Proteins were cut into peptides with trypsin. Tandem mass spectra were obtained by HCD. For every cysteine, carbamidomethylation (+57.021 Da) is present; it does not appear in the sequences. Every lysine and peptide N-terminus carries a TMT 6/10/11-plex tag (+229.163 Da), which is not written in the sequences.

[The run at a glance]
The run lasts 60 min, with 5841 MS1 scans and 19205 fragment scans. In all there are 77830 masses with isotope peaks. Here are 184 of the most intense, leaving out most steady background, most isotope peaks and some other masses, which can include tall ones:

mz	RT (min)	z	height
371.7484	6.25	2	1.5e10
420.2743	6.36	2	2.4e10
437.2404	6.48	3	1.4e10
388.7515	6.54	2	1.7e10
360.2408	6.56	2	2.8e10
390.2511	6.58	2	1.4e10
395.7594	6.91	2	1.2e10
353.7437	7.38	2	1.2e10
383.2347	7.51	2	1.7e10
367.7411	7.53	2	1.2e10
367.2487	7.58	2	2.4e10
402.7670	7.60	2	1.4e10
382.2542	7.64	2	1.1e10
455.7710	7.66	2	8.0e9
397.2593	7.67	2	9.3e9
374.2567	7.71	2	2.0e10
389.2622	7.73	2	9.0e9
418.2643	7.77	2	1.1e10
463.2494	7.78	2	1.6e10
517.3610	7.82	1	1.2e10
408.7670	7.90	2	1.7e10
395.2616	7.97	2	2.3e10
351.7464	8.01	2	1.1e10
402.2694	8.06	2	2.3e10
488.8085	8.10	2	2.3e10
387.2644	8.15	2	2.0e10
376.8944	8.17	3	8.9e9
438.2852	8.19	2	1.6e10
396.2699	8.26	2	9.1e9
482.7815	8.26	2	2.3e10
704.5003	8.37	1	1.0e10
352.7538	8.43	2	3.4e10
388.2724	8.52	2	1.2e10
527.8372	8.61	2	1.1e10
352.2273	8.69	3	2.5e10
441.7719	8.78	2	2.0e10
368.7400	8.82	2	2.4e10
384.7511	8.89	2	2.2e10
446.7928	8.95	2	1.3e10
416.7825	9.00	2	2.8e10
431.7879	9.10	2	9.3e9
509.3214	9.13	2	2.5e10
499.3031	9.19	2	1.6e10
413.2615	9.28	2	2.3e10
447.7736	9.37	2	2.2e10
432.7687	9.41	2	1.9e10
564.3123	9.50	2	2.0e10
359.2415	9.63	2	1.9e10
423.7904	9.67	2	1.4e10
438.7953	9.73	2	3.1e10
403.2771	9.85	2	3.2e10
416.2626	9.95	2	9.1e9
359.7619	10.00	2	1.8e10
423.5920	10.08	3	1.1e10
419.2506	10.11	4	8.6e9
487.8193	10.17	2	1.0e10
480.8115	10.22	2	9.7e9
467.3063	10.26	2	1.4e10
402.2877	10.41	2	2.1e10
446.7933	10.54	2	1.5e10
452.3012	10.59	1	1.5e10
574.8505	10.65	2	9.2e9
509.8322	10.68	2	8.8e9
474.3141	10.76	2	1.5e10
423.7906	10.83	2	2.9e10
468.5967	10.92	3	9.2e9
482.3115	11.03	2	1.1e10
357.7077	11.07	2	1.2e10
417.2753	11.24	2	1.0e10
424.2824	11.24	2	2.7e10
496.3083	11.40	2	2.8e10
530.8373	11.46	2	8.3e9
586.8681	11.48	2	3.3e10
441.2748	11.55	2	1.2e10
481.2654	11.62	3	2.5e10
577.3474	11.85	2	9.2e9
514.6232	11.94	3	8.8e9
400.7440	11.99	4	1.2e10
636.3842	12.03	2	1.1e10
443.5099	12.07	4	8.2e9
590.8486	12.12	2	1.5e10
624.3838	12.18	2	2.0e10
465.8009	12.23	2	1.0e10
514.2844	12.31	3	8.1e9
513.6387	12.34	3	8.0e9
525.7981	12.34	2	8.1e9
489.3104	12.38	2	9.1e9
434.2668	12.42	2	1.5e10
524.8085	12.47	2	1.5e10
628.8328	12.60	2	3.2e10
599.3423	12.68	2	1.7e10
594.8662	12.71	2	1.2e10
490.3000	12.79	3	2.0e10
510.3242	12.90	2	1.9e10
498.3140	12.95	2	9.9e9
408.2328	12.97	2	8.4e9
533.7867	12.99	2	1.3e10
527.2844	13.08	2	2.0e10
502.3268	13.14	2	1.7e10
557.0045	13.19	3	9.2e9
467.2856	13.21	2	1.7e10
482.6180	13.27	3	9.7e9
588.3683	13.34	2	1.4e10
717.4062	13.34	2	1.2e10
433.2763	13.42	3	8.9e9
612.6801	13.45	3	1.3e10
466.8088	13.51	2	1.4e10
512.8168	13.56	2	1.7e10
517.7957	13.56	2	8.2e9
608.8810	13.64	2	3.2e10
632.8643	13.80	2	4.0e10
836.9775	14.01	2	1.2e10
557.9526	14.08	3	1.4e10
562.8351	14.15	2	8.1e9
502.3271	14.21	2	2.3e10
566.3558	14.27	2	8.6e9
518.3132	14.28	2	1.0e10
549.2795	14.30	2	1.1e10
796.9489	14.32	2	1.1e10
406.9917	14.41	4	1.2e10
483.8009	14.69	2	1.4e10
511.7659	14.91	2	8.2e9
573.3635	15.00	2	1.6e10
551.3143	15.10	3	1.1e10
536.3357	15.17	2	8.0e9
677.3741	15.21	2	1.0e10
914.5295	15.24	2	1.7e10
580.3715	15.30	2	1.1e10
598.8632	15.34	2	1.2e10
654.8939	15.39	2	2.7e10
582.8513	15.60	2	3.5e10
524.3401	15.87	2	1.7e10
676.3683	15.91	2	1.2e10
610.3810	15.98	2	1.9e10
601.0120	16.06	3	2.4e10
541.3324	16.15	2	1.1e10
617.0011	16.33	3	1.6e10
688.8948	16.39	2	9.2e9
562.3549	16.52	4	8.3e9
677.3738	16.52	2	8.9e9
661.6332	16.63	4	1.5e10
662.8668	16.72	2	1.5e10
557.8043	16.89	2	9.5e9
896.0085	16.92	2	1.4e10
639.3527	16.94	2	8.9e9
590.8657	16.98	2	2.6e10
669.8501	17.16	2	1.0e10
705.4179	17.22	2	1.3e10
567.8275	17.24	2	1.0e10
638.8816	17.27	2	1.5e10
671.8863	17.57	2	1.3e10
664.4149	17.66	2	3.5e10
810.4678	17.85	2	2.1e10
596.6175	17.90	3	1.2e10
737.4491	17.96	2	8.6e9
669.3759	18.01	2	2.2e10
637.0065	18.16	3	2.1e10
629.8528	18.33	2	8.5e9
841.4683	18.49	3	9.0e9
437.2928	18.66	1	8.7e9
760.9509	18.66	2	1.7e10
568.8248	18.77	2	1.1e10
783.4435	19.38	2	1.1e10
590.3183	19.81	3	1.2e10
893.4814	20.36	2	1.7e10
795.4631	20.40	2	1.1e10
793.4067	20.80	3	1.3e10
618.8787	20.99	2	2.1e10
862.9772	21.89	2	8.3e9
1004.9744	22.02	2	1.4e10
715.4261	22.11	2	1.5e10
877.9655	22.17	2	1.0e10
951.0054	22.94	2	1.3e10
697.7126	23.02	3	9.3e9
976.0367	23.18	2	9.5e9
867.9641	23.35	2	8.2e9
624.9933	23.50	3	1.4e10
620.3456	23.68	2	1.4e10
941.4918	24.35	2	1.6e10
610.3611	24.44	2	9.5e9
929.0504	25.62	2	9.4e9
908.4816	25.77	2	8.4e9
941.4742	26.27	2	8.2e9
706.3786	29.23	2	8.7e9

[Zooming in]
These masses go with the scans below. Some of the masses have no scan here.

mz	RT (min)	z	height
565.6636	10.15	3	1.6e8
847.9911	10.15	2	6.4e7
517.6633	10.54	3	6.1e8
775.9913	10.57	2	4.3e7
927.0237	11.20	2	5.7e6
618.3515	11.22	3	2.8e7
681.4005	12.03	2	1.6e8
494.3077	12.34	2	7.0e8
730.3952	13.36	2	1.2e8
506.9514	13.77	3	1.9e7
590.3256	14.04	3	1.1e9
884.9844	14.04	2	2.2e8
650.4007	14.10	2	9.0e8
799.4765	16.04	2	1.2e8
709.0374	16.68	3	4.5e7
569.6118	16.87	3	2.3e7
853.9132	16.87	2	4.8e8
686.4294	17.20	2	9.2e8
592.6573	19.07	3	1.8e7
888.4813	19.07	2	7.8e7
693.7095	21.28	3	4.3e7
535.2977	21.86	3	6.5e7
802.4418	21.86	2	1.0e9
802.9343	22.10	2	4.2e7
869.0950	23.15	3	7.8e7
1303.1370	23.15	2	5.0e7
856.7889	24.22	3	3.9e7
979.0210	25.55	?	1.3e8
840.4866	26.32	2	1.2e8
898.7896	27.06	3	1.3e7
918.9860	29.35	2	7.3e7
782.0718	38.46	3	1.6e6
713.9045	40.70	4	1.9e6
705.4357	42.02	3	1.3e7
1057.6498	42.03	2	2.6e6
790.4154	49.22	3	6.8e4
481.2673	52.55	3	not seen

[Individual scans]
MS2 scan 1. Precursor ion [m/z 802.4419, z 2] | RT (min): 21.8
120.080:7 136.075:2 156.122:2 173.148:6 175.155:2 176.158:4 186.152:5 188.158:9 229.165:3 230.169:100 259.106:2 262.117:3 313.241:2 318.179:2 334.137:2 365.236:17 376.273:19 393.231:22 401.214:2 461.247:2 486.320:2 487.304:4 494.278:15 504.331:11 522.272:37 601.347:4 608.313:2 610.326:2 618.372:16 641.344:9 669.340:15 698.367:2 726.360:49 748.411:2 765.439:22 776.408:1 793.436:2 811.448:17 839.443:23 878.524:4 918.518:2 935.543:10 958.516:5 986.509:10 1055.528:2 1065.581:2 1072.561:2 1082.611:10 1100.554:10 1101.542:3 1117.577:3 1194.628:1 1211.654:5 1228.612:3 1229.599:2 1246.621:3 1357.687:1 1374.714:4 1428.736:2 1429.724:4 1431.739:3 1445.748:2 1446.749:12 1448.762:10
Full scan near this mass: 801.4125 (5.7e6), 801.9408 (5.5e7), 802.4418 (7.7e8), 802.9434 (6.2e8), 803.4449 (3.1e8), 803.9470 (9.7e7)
Fragment annotation: y1 +K at 376.273, y2 +Q at 504.331, y3 +N at 618.372, y4 +F at 765.439, y5 +I at 878.524, y6 +G at 935.543, y7 +F at 1082.611, y8 +E at 1211.654, b1 +Y at 393.231, b2 +E at 522.272, b3 +F at 669.340, b4 +G at 726.360, b5 +I at 839.443, b6 +F at 986.509, b7 +N at 1100.554, b8 +Q at 1228.612, y2-H2O at 486.320, y2-NH3 at 487.304, y3-NH3 at 601.347, y4-NH3 at 748.411, y6-NH3 at 918.518, y7-NH3 at 1065.581, y8-NH3 at 1194.628, a1 at 365.236, a2 at 494.278, a3 at 641.344, a4 at 698.367, a5 at 811.448, a6 at 958.516, a7 at 1072.561, parent-H2O++ at 793.436, int(FN) at 262.117, int(FGI) at 318.179, int(EFG) at 334.137, imm. F at 120.080, imm. Y at 136.075, tag ion at 230.169
Likeliest peptide: YEFGIFNQK
Confidence: very strong, 99%
Close rivals: none close

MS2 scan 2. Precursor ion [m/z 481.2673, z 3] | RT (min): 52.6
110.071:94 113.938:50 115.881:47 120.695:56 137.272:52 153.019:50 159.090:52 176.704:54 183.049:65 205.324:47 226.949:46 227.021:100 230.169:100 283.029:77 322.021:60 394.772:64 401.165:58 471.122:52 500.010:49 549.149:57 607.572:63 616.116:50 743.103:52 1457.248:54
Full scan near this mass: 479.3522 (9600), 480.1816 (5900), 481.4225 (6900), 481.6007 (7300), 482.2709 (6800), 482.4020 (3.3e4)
Fragment annotation: imm. H at 110.071, tag ion at 230.169
Likeliest peptide: RPEYTPIHLS
Confidence: weak, 60%
Close rivals: none close

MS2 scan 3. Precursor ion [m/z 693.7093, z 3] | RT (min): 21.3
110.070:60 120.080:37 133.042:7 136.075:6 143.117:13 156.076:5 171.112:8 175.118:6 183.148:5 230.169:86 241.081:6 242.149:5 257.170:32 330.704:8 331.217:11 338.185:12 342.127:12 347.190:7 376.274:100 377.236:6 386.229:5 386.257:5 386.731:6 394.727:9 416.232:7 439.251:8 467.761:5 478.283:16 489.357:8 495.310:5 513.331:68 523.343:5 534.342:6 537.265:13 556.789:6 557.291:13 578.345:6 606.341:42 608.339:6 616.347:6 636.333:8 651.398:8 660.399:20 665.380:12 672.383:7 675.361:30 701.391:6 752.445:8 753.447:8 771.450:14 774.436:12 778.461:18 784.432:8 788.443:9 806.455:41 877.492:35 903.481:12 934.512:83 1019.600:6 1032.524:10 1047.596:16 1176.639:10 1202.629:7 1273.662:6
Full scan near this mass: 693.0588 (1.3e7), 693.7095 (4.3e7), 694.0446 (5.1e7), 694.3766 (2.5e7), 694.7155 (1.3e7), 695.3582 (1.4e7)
Fragment annotation: y1 +K at 376.274, y2 +H at 513.331, y2++ at 257.170, y3 +F at 660.399, y3++ at 330.704, y4 +N at 774.436, y5 +E at 903.481, y6 +E at 1032.524, y8 +GL at 1202.629, y9 +A at 1273.662, b1 +T at 331.217, b2 +F at 478.283, b3 +Q at 606.341, b5 +SI at 806.455, b6 +A at 877.492, b7 +G at 934.512, b8 +L at 1047.596, b9 +E at 1176.639, b4-H2O at 675.361, b5-H2O at 788.443, a3 at 578.345, a5 at 778.461, a8 at 1019.600, int(GL-CO) at 143.117, int(GL) at 171.112, int(IAG) at 242.149, imm. H at 110.070, imm. F at 120.080, tag ion at 230.169
Likeliest peptide: TFQSIAGLEENFHK
Confidence: very strong, 99%
Close rivals: none close

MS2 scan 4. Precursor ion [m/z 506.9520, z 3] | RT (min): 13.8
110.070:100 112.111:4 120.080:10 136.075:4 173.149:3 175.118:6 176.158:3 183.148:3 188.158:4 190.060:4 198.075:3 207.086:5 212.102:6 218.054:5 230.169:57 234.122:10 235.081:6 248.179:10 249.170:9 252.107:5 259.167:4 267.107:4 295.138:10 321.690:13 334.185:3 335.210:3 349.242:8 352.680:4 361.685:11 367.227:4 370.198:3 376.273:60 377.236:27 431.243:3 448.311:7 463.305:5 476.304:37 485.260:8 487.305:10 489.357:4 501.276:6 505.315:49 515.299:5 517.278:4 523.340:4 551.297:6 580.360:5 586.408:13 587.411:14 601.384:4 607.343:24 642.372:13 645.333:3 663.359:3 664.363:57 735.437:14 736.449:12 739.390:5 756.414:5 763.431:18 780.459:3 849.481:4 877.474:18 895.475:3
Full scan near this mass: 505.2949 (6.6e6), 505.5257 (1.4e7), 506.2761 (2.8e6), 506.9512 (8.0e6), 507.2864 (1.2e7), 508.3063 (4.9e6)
Fragment annotation: y1 +K at 376.273, y2 +E at 505.315, y3 +H at 642.372, y3++ at 321.690, y4 +N at 756.414, b1 +F at 377.236, b2 +V at 476.304, b3 +M at 607.343, b4 +G at 664.363, b5 +V at 763.431, b6 +N at 877.474, y2-H2O at 487.305, y4-NH3 at 739.390, y4-NH3++ at 370.198, y6-NH3 at 895.475, a1 at 349.242, a2 at 448.311, a5 at 735.437, a6 at 849.481, parent-NH3+++ at 501.276, int(NH) at 252.107, int(HE) at 267.107, imm. H at 110.070, imm. F at 120.080, tag ion at 230.169
Likeliest peptide: FVMGVNHEK
Confidence: very strong, 99%
Close rivals: none close

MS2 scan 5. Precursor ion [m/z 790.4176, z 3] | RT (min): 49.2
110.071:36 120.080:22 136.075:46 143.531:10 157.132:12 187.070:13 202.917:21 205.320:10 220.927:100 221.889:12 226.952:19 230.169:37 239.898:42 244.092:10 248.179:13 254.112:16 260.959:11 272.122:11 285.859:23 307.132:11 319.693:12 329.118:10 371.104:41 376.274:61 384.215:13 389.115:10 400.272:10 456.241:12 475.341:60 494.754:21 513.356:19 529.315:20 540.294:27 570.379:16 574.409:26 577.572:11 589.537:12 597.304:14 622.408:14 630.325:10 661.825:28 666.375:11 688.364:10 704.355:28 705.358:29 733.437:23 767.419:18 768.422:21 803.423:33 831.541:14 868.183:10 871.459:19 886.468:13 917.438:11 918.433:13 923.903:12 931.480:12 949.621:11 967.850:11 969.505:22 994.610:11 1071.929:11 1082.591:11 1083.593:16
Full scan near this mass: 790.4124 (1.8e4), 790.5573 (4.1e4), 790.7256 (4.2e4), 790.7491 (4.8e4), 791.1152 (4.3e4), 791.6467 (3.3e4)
Fragment annotation: none
Likeliest peptide: none found

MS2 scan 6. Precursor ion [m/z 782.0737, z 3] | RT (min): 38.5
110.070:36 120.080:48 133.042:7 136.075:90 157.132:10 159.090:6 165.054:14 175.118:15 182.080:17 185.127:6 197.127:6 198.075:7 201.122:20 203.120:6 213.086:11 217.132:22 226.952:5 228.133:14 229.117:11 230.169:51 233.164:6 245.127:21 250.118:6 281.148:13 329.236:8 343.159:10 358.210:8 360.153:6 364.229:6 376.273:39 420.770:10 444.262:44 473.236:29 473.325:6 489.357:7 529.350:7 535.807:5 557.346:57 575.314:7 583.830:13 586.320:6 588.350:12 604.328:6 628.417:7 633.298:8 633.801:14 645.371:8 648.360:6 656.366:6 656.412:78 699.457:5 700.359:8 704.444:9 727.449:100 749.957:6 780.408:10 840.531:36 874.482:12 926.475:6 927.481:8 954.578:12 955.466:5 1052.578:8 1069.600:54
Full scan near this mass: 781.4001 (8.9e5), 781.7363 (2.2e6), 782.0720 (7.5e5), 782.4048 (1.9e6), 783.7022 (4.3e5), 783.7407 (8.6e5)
Fragment annotation: y1 +Y at 182.080, y2 +V at 281.148, b1 +V at 329.236, b2 +D at 444.262, b3 +I at 557.346, b4 +V at 656.412, b5 +A at 727.449, b6 +I at 840.531, b7 +N at 954.578, b8 +D at 1069.600, b8-NH3 at 1052.578, a3 at 529.350, a4 at 628.417, a5 at 699.457, int(AI-CO) at 157.132, int(AI) at 185.127, int(DI-CO) at 201.122, int(DP) at 213.086, int(PF-CO) at 217.132, int(IN) at 228.133, int(DI) at 229.117, int(PF) at 245.127, int(IND) at 343.159, int(PFI) at 358.210, int(DPF) at 360.153, int(DPFI) at 473.236, imm. F at 120.080, imm. Y at 136.075, tag ion at 230.169
Likeliest peptide: VDIVAINDPFINVNYM(ox)VY
Confidence: strong, 85%
Close rivals: none close

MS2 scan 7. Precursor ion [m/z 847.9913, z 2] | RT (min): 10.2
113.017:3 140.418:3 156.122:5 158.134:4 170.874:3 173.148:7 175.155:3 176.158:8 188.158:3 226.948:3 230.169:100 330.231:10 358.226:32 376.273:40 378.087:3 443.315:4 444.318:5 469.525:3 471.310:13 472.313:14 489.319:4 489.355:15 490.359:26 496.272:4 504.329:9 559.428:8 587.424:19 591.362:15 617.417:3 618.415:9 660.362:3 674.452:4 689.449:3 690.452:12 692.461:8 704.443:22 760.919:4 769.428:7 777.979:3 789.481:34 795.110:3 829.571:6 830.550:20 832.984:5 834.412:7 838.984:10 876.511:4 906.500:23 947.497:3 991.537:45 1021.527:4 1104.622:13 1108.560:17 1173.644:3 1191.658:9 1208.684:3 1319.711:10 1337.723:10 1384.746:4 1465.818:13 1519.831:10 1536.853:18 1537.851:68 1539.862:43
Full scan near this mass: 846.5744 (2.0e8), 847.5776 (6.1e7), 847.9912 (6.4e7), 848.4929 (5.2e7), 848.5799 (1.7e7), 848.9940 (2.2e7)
Fragment annotation: y1 +K at 376.273, y2 +Q at 504.329, y3 +S at 591.362, y4 +I at 704.443, y6 +SD at 906.500, y7 +D at 1021.527, y8 +S at 1108.560, b1 +K at 587.424, b2 +S at 674.452, b3 +D at 789.481, b4 +S at 876.511, b5 +D at 991.537, b5++ at 496.272, b6 +I at 1104.622, b7 +S at 1191.658, b8 +Q at 1319.711, b8++ at 660.362, b7-H2O at 1173.644, a1 at 559.428, parent-H2O++ at 838.984, tag ion at 230.169
Likeliest peptide: KSDSDISQK
Confidence: very strong, 99%
Close rivals: none close

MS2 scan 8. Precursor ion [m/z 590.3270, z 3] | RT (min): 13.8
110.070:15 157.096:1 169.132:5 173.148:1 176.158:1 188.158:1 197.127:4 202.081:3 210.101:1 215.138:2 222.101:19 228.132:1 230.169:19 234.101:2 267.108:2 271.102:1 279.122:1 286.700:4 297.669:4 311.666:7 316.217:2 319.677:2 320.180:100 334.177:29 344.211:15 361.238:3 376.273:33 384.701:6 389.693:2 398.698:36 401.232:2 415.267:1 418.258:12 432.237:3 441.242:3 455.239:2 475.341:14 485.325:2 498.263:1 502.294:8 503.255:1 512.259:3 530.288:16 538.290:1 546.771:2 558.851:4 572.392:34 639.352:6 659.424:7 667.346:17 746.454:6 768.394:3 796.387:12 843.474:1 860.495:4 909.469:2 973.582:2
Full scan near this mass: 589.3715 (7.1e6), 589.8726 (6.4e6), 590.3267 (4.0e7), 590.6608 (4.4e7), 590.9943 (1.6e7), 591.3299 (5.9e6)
Fragment annotation: y1 +K at 376.273, y2 +V at 475.341, y3 +P at 572.392, y3++ at 286.700, y4 +S at 659.424, y5 +S at 746.454, y6 +N at 860.495, y7 +I at 973.582, b1 +N at 344.211, b2 +W at 530.288, b3 +H at 667.346, b3++ at 334.177, b4 +E at 796.387, b4++ at 398.698, b5 +I at 909.469, b5++ at 455.239, b6++ +N at 512.259, y6-NH3 at 843.474, b4-H2O++ at 389.693, b6-H2O++ at 503.255, b7-H2O++ at 546.771, a1 at 316.217, a2 at 502.294, a3 at 639.352, a4 at 768.394, int(PV-CO) at 169.132, int(PV) at 197.127, int(NS) at 202.081, int(IN) at 228.132, int(HE) at 267.108, imm. H at 110.070, tag ion at 230.169
Likeliest peptide: NWHEINSSPVK
Confidence: very strong, 99%
Close rivals: none close

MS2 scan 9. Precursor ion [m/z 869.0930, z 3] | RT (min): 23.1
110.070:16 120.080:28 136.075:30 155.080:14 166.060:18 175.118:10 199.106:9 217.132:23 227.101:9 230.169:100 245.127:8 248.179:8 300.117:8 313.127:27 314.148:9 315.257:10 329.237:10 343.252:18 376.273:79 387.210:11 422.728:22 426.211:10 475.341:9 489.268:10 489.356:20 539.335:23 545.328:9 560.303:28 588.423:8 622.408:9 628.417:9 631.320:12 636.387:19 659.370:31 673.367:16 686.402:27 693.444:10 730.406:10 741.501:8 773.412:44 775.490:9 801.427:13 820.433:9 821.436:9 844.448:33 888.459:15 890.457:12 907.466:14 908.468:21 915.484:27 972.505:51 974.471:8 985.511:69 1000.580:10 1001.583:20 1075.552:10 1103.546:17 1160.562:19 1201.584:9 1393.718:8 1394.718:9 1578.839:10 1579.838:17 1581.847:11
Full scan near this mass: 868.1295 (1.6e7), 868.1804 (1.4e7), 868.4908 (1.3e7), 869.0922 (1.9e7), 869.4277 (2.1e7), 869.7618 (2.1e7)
Fragment annotation: y1 +K at 376.273, y2 +Y at 539.335, y3 +F at 686.402, y4 +D at 801.427, y5 +S at 888.459, y6 +P at 985.511, y8 +SE at 1201.584, b1 +V at 329.237, b2 +C at 489.268, b3 +A at 560.303, b4 +V at 659.370, b5 +N at 773.412, b6 +A at 844.448, b7 +A at 915.484, b8 +G at 972.505, b9 +M at 1103.546, b10 +G at 1160.562, a9 at 1075.552, int(GP) at 155.080, int(EP-CO) at 199.106, int(PF-CO) at 217.132, int(EP) at 227.101, int(PF) at 245.127, int(PSD) at 300.117, imm. F at 120.080, imm. Y at 136.075, tag ion at 230.169
Likeliest peptide: VCAVNAAGMGPFSEPSDFYK
Confidence: very strong, 99%
Close rivals: none close

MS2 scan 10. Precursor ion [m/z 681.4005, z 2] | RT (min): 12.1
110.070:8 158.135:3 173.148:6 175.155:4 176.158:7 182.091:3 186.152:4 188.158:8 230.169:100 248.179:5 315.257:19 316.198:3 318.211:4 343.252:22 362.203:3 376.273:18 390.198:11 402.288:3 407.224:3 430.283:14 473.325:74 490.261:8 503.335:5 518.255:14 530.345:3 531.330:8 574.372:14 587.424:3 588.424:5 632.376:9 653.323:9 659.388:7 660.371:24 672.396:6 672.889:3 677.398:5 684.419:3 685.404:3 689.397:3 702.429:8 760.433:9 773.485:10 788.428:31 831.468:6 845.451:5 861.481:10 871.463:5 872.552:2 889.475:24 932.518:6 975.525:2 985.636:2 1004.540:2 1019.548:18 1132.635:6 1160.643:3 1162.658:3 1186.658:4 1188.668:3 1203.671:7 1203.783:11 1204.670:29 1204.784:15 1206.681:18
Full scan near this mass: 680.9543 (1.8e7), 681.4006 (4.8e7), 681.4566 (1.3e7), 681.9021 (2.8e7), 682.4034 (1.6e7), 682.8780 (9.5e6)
Fragment annotation: y1 +K at 376.273, y2 +P at 473.325, y3 +T at 574.372, y4 +Q at 702.429, y5 +E at 831.468, y6 +T at 932.518, y7 +S at 1019.548, b1 +L at 343.252, b2 +S at 430.283, b3 +T at 531.330, b4 +E at 660.371, b5 +Q at 788.428, b6 +T at 889.475, y4-H2O at 684.419, y4-NH3 at 685.404, b6-H2O at 871.463, a1 at 315.257, a2 at 402.288, a3 at 503.335, a4 at 632.376, a5 at 760.433, a6 at 861.481, parent-H2O++ at 672.396, parent-NH3++ at 672.889, tag ion at 230.169
Likeliest peptide: LSTEQTPK
Confidence: very strong, 99%
Close rivals: none close

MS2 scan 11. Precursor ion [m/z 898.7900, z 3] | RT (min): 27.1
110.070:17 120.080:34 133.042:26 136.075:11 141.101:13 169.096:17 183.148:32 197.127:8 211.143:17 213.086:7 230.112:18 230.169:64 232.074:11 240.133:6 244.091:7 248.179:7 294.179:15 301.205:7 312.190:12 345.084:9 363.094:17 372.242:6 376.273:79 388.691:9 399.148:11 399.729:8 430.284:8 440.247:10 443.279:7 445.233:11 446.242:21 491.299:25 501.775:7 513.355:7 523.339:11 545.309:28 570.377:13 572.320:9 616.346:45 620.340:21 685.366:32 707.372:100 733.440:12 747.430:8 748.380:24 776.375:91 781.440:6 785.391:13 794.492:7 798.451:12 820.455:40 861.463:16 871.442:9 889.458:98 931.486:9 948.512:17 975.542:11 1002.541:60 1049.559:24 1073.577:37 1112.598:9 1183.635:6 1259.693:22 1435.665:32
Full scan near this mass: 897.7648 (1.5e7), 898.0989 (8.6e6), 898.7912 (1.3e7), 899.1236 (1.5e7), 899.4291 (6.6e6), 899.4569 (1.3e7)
Fragment annotation: y1 +K at 376.273, y2 +D at 491.299, y3 +E at 620.340, y4 +S at 707.372, y5 +I at 820.455, y6 +Q at 948.512, y7 +T at 1049.559, y9 +PL at 1259.693, b2 +SE at 446.242, b3 +V at 545.309, b4 +A at 616.346, b5 +C at 776.375, b6 +L at 889.458, b7 +L at 1002.541, b8 +A at 1073.577, b11 +CSD at 1435.665, y6-NH3 at 931.486, b6-H2O at 871.442, a5 at 748.380, a6 at 861.463, int(PL-CO) at 183.148, int(PL) at 211.143, int(DP) at 213.086, int(TQ) at 230.112, int(AC) at 232.074, int(PLT-H2O) at 294.179, int(PLT) at 312.190, int(CSD-H2O) at 345.084, int(CSD) at 363.094, int(PLTQ) at 440.247, imm. C(cam) at 133.042, tag ion at 230.169
Likeliest peptide: SEVACLLACSDPLTQISEDK
Confidence: very strong, 99%
Close rivals: none close

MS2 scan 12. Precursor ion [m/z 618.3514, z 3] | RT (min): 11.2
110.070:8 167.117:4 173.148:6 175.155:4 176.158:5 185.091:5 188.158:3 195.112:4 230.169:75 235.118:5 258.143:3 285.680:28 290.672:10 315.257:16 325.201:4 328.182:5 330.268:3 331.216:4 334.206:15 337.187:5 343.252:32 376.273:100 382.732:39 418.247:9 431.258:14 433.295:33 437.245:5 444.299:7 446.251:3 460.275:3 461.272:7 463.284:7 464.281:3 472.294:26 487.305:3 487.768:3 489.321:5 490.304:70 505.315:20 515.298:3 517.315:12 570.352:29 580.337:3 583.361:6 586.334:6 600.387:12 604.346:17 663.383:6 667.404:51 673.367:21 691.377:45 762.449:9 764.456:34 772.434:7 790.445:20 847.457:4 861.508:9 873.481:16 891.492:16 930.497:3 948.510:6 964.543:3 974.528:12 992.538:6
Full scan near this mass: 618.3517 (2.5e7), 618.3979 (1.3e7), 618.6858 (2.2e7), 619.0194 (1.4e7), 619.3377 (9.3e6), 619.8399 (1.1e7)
Fragment annotation: y1 +K at 376.273, y2 +G at 433.295, y3 +H at 570.352, y3++ at 285.680, y4 +P at 667.404, y4++ at 334.206, y5 +P at 764.456, y5++ at 382.732, y6 +P at 861.508, y6++ at 431.258, y11+++ at 446.251, b1 +T at 331.216, b2 +S at 418.247, b3 +V at 517.315, b4 +S at 604.346, b5 +S at 691.377, b6 +V at 790.445, b7 +T at 891.492, b8 +T at 992.538, b4-H2O at 586.334, b5-H2O at 673.367, b6-H2O at 772.434, b7-H2O at 873.481, b8-H2O at 974.528, a3 at 489.321, a5 at 663.383, a6 at 762.449, a8 at 964.543, int(PP-CO) at 167.117, int(PP) at 195.112, int(PH) at 235.118, imm. H at 110.070, tag ion at 230.169
Likeliest peptide: TSVSSVTTPPPHGK
Confidence: very strong, 99%
Close rivals: none close

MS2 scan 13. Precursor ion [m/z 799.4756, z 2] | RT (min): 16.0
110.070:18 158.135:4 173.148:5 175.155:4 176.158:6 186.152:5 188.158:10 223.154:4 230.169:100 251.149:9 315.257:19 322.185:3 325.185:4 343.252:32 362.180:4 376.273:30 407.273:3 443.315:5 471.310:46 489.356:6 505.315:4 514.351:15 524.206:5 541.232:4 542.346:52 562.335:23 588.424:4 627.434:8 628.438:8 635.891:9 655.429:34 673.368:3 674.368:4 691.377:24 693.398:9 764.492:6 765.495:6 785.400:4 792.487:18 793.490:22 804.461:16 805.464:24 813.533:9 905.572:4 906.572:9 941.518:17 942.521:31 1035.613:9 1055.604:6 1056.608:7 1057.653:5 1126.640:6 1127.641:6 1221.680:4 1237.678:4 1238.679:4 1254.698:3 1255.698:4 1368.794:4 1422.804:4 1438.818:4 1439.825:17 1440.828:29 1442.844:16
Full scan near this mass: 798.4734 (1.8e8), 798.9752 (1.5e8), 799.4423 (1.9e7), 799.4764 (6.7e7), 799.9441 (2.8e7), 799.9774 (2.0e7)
Fragment annotation: y1 +K at 376.273, y2 +E at 505.315, y3 +G at 562.335, y4 +E at 691.377, y5 +L at 804.461, y6 +H at 941.518, b1 +L at 343.252, b2 +Q at 471.310, b3 +A at 542.346, b4 +I at 655.429, b5 +H at 792.487, b6 +L at 905.572, y4-H2O at 673.368, a1 at 315.257, a2 at 443.315, a3 at 514.351, a4 at 627.434, a5 at 764.492, int(IH-CO) at 223.154, int(IH) at 251.149, int(AIH) at 322.185, imm. H at 110.070, tag ion at 230.169, a4 isotope at 628.438, y4-H2O isotope at 674.368, a5 isotope at 765.495, b5 isotope at 793.490, y5 isotope at 805.464, b6 isotope at 906.572, y6 isotope at 942.521
Likeliest peptide: LQAIHLEGEK with an M+2 precursor
Confidence: very strong, 99%
Close rivals: none close

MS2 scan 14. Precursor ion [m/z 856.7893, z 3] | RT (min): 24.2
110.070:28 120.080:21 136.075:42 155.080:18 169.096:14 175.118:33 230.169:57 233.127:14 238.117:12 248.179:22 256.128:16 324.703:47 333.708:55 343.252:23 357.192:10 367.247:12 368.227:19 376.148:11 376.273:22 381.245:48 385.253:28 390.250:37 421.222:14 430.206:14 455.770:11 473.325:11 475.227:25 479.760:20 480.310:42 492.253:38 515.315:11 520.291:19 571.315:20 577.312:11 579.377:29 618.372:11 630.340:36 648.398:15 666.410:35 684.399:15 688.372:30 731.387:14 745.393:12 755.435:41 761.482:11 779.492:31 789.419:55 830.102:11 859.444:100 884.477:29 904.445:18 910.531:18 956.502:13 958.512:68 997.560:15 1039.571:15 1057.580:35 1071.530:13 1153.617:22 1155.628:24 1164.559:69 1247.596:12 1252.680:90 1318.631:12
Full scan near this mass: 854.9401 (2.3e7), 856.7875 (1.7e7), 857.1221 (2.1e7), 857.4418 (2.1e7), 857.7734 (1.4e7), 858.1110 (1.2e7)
Fragment annotation: y1 +R at 175.118, y3 +PI at 385.253, y5 +GE at 571.315, y6 +L at 684.399, y7 +A at 755.435, y8 +E at 884.477, y9 +L at 997.560, y11 +GT at 1155.628, y12 +P at 1252.680, b1 +L at 343.252, b2 +H at 480.310, b3 +V at 579.377, b4 +S at 666.410, b4++ at 333.708, b5 +L at 779.492, b5++ at 390.250, b6 +M at 910.531, b6++ at 455.770, b7 +E at 1039.571, b7++ at 520.291, b8 +N at 1153.617, b8++ at 577.312, y3-NH3 at 368.227, b4-H2O at 648.398, b4-H2O++ at 324.703, b5-H2O at 761.482, b5-H2O++ at 381.245, int(PG) at 155.080, int(PGT-H2O) at 238.117, int(PGT) at 256.128, imm. H at 110.070, imm. Y at 136.075, tag ion at 230.169
Likeliest peptide: LHVSLMENYPGTLEALGEPIR
Confidence: very strong, 99%
Close rivals: none close

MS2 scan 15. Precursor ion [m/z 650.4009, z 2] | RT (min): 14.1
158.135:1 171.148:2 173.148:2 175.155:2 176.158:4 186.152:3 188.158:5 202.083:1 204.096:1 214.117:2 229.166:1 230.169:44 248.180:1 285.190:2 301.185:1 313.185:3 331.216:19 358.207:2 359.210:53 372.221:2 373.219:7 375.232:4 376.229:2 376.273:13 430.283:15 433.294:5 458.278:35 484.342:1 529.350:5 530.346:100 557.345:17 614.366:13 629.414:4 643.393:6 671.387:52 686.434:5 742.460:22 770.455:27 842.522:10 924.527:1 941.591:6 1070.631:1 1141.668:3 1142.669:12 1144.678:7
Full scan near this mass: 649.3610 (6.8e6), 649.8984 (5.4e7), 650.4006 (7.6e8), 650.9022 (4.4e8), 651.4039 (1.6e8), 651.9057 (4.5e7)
Fragment annotation: y1 +K at 376.273, y2 +G at 433.294, y3 +P at 530.346, y4 +V at 629.414, y5 +G at 686.434, y7 +VG at 842.522, y8 +V at 941.591, b1 +E at 359.210, b2 +V at 458.278, b3 +V at 557.345, b4 +G at 614.366, b5 +G at 671.387, b6 +V at 770.455, b8 +PG at 924.527, a1 at 331.216, a2 at 430.283, a3 at 529.350, a5 at 643.393, a6 at 742.460, int(VGG) at 214.117, int(VVGG) at 313.185, tag ion at 230.169
Likeliest peptide: EVVGGVPGK
Confidence: very strong, 99%
Close rivals: none close

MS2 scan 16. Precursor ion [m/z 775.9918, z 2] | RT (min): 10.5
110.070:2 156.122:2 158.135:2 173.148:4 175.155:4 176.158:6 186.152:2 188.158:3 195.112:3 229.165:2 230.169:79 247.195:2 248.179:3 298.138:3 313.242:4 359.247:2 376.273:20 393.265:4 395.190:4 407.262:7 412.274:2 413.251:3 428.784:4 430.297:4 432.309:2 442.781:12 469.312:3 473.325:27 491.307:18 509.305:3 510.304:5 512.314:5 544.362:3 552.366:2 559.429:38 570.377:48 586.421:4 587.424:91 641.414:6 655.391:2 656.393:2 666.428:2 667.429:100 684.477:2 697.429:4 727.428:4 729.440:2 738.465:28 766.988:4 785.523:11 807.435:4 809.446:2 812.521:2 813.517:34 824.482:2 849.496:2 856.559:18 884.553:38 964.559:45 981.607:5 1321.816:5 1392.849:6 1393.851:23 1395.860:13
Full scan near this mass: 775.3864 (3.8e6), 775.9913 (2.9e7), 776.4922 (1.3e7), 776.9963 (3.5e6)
Fragment annotation: y1 +K at 376.273, y2 +P at 473.325, y3 +P at 570.377, y4 +P at 667.429, y5 +A at 738.465, y7 +PE at 964.559, b1 +K at 587.424, b2 +P at 684.477, b3 +E at 813.517, b4 +A at 884.553, b4++ at 442.781, b5 +P at 981.607, b5++ at 491.307, y1-NH3 at 359.247, y3-H2O at 552.366, y6-H2O at 849.496, a1 at 559.429, a3 at 785.523, a4 at 856.559, parent-H2O++ at 766.988, int(PP) at 195.112, int(PEA) at 298.138, int(PEAP) at 395.190, tag ion at 230.169
Likeliest peptide: KPEAPPPK
Confidence: very strong, 99%
Close rivals: none close

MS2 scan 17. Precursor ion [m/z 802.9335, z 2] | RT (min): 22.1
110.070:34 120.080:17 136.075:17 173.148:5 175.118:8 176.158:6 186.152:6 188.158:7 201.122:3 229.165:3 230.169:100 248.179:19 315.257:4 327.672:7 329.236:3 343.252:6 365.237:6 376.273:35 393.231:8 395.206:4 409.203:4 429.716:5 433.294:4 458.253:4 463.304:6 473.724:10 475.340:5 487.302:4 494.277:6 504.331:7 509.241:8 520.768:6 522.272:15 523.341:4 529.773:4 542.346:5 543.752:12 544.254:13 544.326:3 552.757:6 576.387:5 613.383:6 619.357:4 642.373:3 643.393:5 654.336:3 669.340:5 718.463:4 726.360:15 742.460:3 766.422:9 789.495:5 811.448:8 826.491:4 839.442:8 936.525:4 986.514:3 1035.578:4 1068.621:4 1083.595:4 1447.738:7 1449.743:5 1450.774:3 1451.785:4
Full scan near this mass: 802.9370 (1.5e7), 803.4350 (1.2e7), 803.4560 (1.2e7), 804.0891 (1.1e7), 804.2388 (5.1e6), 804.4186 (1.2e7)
Compared with scan 1, the neutral mass is about 0.98 Da heavier. Recurring here: scan 1's b1, b2, b3, b4, b5, b6, y1 and y2. Shifted by that mass: that scan's y3 to 619.357, y4 to 766.422, y6 to 936.525, y7 to 1083.595.
Fragment annotation: y1 +K at 376.273, y2 +Q at 504.331, y3 +N(deam) at 619.357, y4 +F at 766.422, y6 +GI at 936.525, y7 +F at 1083.595, b1 +Y at 393.231, b2 +E at 522.272, b3 +F at 669.340, b4 +G at 726.360, b5 +I at 839.442, b6 +F at 986.514, y2-NH3 at 487.302, a1 at 365.237, a2 at 494.277, a5 at 811.448, imm. F at 120.080, imm. Y at 136.075, tag ion at 230.169
Likeliest peptide: YEFGIFN(deam)QK
Confidence: strong, 95%
Close rivals: none close

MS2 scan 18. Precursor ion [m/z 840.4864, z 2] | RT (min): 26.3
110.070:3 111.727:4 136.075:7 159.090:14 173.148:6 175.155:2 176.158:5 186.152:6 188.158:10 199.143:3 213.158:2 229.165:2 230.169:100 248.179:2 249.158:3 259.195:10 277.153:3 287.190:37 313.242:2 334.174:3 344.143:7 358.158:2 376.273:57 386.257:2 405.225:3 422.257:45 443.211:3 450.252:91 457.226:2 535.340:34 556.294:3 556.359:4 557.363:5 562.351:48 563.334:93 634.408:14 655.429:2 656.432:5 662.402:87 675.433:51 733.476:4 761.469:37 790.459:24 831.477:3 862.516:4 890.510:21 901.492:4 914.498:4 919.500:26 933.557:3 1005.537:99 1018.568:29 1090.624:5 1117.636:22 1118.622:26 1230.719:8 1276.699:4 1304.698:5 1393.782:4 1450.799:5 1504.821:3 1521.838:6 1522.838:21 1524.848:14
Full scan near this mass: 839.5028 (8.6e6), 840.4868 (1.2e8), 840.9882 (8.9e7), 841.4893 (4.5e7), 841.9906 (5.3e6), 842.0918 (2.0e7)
Fragment annotation: y1 +K at 376.273, y2 +W at 562.351, y3 +L at 675.433, y4 +D at 790.459, y5 +E at 919.500, y6 +V at 1018.568, y7 +V at 1117.636, y8 +I at 1230.719, y9 +Y at 1393.782, b1 +G at 287.190, b2 +Y at 450.252, b3 +I at 563.334, b4 +V at 662.402, b5 +V at 761.469, b6 +E at 890.510, b7 +D at 1005.537, b8 +L at 1118.622, b9 +W at 1304.698, y5-H2O at 901.492, a1 at 259.195, a2 at 422.257, a3 at 535.340, a4 at 634.408, a5 at 733.476, a6 at 862.516, a8 at 1090.624, a9 at 1276.699, parent-H2O++ at 831.477, int(VV) at 199.143, int(IV) at 213.158, int(YI-CO) at 249.158, int(YI) at 277.153, int(VED) at 344.143, int(EDL) at 358.158, int(VVED) at 443.211, int(VEDL) at 457.226, imm. Y at 136.075, imm. W at 159.090, tag ion at 230.169
Likeliest peptide: GYIVVEDLWK
Confidence: very strong, 99%
Close rivals: none close

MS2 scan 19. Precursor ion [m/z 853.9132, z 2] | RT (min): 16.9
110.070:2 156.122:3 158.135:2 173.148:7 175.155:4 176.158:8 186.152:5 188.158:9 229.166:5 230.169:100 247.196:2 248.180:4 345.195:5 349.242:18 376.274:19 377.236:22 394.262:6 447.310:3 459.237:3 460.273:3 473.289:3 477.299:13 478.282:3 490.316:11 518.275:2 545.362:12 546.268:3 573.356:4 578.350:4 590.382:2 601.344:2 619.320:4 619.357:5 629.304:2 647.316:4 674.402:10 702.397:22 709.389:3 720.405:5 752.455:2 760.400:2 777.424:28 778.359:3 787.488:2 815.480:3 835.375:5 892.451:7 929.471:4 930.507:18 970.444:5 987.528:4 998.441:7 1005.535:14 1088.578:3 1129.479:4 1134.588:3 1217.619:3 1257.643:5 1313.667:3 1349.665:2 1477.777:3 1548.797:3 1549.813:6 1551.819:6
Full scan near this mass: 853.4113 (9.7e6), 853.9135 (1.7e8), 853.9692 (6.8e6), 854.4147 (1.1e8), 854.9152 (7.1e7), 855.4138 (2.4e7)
Fragment annotation: y1 +K at 376.274, y2 +A at 447.310, y3 +M at 578.350, y4 +M at 709.389, y6 +GY at 929.471, b1 +D at 345.195, b2 +N at 459.237, b3 +S at 546.268, b4 +T at 647.316, b5 +M at 778.359, b6 +G at 835.375, b7 +Y at 998.441, b8 +M at 1129.479, b4-H2O at 629.304, a3 at 518.275, a4 at 619.320, a7 at 970.444, tag ion at 230.169
Likeliest peptide: DNSTMGYMMAK
Confidence: strong, 90%
Close rivals: none close

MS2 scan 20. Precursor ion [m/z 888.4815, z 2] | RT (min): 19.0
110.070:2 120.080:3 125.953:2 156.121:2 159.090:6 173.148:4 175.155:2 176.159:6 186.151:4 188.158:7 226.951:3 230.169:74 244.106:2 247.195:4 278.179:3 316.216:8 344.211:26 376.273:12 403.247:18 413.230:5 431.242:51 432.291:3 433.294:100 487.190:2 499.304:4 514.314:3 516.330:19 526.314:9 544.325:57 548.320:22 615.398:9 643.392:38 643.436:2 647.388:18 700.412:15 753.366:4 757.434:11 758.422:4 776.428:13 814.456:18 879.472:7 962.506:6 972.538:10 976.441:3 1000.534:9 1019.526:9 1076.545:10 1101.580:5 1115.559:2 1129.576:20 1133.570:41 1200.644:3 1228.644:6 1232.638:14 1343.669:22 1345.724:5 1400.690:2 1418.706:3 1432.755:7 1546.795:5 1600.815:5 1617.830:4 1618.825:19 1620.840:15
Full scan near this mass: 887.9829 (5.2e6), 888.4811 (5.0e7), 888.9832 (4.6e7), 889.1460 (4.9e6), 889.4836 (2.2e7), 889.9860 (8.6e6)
Fragment annotation: y1 +K at 376.273, y2 +G at 433.294, y3 +D at 548.320, y4 +V at 647.388, y5 +E at 776.428, y6 +W at 962.506, y7 +G at 1019.526, y8 +G at 1076.545, y9 +G at 1133.570, y10 +V at 1232.638, y11 +L at 1345.724, y12 +S at 1432.755, b1 +N at 344.211, b2 +S at 431.242, b3 +L at 544.325, b4 +V at 643.392, b5 +G at 700.412, b6 +G at 757.434, b7 +G at 814.456, b8 +W at 1000.534, b9 +E at 1129.576, b10 +V at 1228.644, b11 +D at 1343.669, b12 +G at 1400.690, y5-H2O at 758.422, y9-H2O at 1115.559, b2-H2O at 413.230, b3-H2O at 526.314, a1 at 316.216, a2 at 403.247, a3 at 516.330, a4 at 615.398, a8 at 972.538, a9 at 1101.580, a10 at 1200.644, parent-H2O++ at 879.472, int(GW) at 244.106, imm. W at 159.090, tag ion at 230.169
Likeliest peptide: NSLVGGGWEVDGK
Confidence: very strong, 99%
Close rivals: none close

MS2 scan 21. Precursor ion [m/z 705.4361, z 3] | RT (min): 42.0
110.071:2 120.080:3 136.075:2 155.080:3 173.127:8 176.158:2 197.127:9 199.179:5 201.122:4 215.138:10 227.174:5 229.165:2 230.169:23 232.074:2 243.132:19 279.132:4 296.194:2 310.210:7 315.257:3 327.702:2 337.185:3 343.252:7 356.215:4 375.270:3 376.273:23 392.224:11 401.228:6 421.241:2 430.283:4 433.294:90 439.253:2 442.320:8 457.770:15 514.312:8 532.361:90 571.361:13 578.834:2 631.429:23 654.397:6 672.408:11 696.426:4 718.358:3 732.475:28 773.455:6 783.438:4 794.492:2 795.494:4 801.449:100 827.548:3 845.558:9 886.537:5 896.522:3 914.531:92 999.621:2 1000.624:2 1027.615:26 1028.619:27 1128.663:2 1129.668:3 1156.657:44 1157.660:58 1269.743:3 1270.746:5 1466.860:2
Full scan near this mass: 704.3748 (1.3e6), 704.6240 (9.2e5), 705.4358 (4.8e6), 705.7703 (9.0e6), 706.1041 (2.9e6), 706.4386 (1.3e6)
Fragment annotation: y1 +K at 376.273, y2 +G at 433.294, y3 +V at 532.361, y4 +V at 631.429, y5 +T at 732.475, y6 +L at 845.558, b1 +L at 343.252, b2 +V at 442.320, b3 +E at 571.361, b4 +T at 672.408, b5 +E at 801.449, b6 +L at 914.531, b7 +L at 1027.615, b8 +E at 1156.657, b9 +I at 1269.743, y6-H2O at 827.548, b4-H2O at 654.397, b5-H2O at 783.438, b6-H2O at 896.522, a1 at 315.257, a5 at 773.455, a6 at 886.537, a7 at 999.621, a8 at 1128.663, int(TV-CO) at 173.127, int(LT-H2O) at 197.127, int(LL-CO) at 199.179, int(TV) at 201.122, int(LT) at 215.138, int(LL) at 227.174, int(EL) at 243.132, int(ELL) at 356.215, tag ion at 230.169, b7 isotope at 1028.619, b8 isotope at 1157.660, b9 isotope at 1270.746
Likeliest peptide: LVETELLEILTVVGK
Confidence: very strong, 99%
Close rivals: none close

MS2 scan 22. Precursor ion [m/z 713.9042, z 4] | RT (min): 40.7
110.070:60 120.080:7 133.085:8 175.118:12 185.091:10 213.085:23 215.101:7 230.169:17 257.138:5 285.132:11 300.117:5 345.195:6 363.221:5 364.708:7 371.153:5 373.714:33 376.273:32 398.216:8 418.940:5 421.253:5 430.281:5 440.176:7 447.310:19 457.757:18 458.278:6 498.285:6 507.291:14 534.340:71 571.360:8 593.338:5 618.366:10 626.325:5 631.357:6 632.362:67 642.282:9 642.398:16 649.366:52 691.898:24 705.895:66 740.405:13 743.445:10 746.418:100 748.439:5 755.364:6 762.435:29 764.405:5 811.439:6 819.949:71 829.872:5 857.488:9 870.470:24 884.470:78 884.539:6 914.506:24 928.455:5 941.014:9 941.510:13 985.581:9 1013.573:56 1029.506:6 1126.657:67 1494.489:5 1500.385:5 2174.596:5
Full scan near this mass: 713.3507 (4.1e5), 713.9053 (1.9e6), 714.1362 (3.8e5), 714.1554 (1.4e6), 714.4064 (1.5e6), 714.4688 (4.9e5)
Fragment annotation: y1 +K at 376.273, y2 +A at 447.310, y3 +S at 534.340, y4 +D at 649.366, y5 +P at 746.418, y5++ at 373.714, b1 +D at 345.195, b2 +I at 458.278, b3 +L at 571.360, b4 +A at 642.398, b5 +T at 743.445, b6 +N at 857.488, b7 +G at 914.506, b8 +V at 1013.573, b9 +I at 1126.657, b10++ +H at 632.362, b11++ +F at 705.895, b12++ +I at 762.435, b13++ +D at 819.949, b14++ +E at 884.470, b15++ +L at 941.014, y4-H2O at 631.357, y5-H2O++ at 364.708, y6-H2O++ at 421.253, b13-NH3++ at 811.439, a2 at 430.281, a8 at 985.581, int(PD-CO) at 185.091, int(PD) at 213.085, int(HF-CO) at 257.138, int(HF) at 285.132, int(PDS) at 300.117, int(PDSA) at 371.153, int(IHF) at 398.216, imm. H at 110.070, imm. F at 120.080, tag ion at 230.169, b15++ isotope at 941.510
Likeliest peptide: DILATNGVIHFIDELLIPDSAK
Confidence: very strong, 99%
Close rivals: none close

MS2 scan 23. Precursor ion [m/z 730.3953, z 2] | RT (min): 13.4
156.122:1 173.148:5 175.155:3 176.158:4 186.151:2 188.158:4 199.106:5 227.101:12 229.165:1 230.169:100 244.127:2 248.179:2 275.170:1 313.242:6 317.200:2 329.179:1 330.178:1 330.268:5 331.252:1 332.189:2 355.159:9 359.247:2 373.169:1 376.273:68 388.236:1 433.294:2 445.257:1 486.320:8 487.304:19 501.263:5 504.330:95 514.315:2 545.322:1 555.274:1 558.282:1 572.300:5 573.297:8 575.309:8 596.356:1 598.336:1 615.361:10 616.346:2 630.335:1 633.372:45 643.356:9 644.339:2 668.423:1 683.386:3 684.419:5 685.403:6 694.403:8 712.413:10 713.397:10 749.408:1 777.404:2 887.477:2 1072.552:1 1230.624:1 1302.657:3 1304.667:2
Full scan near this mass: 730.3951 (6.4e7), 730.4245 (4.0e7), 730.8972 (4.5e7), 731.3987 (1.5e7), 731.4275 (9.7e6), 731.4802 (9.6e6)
Fragment annotation: y1 +K at 376.273, y2 +G at 433.294, y3 +Y at 596.356, y4 +S at 683.386, y6 +GF at 887.477, y8 +GQ at 1072.552, y9++ +A at 572.300, b1 +S at 317.200, b2 +A at 388.236, b3 +G at 445.257, b5 +QG at 630.335, b6 +F at 777.404, y1-NH3 at 359.247, a6 at 749.408, tag ion at 230.169
Likeliest peptide: SAGQGFSYGK
Confidence: very strong, 99%
Close rivals: none close

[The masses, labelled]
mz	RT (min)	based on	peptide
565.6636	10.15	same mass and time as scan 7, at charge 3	KSDSDISQK
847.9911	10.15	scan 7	KSDSDISQK
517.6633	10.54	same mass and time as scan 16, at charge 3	KPEAPPPK
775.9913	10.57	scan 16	KPEAPPPK
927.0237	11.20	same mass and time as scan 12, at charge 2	TSVSSVTTPPPHGK
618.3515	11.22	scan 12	TSVSSVTTPPPHGK
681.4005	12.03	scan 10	LSTEQTPK
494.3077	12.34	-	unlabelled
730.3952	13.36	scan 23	SAGQGFSYGK
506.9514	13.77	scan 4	FVMGVNHEK
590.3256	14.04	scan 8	NWHEINSSPVK
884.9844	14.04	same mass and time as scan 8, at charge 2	NWHEINSSPVK
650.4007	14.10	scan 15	EVVGGVPGK
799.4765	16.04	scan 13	LQAIHLEGEK with an M+2 precursor
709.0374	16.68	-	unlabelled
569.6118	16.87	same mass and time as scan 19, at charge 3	DNSTMGYMMAK
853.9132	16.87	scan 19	DNSTMGYMMAK
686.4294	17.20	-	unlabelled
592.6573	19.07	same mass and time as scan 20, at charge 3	NSLVGGGWEVDGK
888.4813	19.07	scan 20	NSLVGGGWEVDGK
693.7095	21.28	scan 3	TFQSIAGLEENFHK
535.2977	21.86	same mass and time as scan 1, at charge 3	YEFGIFNQK
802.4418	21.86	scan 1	YEFGIFNQK
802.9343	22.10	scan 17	YEFGIFN(deam)QK
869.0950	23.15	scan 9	VCAVNAAGMGPFSEPSDFYK
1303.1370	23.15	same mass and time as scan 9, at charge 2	VCAVNAAGMGPFSEPSDFYK
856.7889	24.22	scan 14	LHVSLMENYPGTLEALGEPIR
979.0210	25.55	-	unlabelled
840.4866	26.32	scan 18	GYIVVEDLWK
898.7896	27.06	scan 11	SEVACLLACSDPLTQISEDK
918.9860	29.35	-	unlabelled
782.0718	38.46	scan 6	VDIVAINDPFINVNYM(ox)VY
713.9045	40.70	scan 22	DILATNGVIHFIDELLIPDSAK
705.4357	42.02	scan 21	LVETELLEILTVVGK
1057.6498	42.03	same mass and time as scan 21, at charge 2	LVETELLEILTVVGK
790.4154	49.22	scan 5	unlabelled
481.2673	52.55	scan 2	RPEYTPIHLS (uncertain)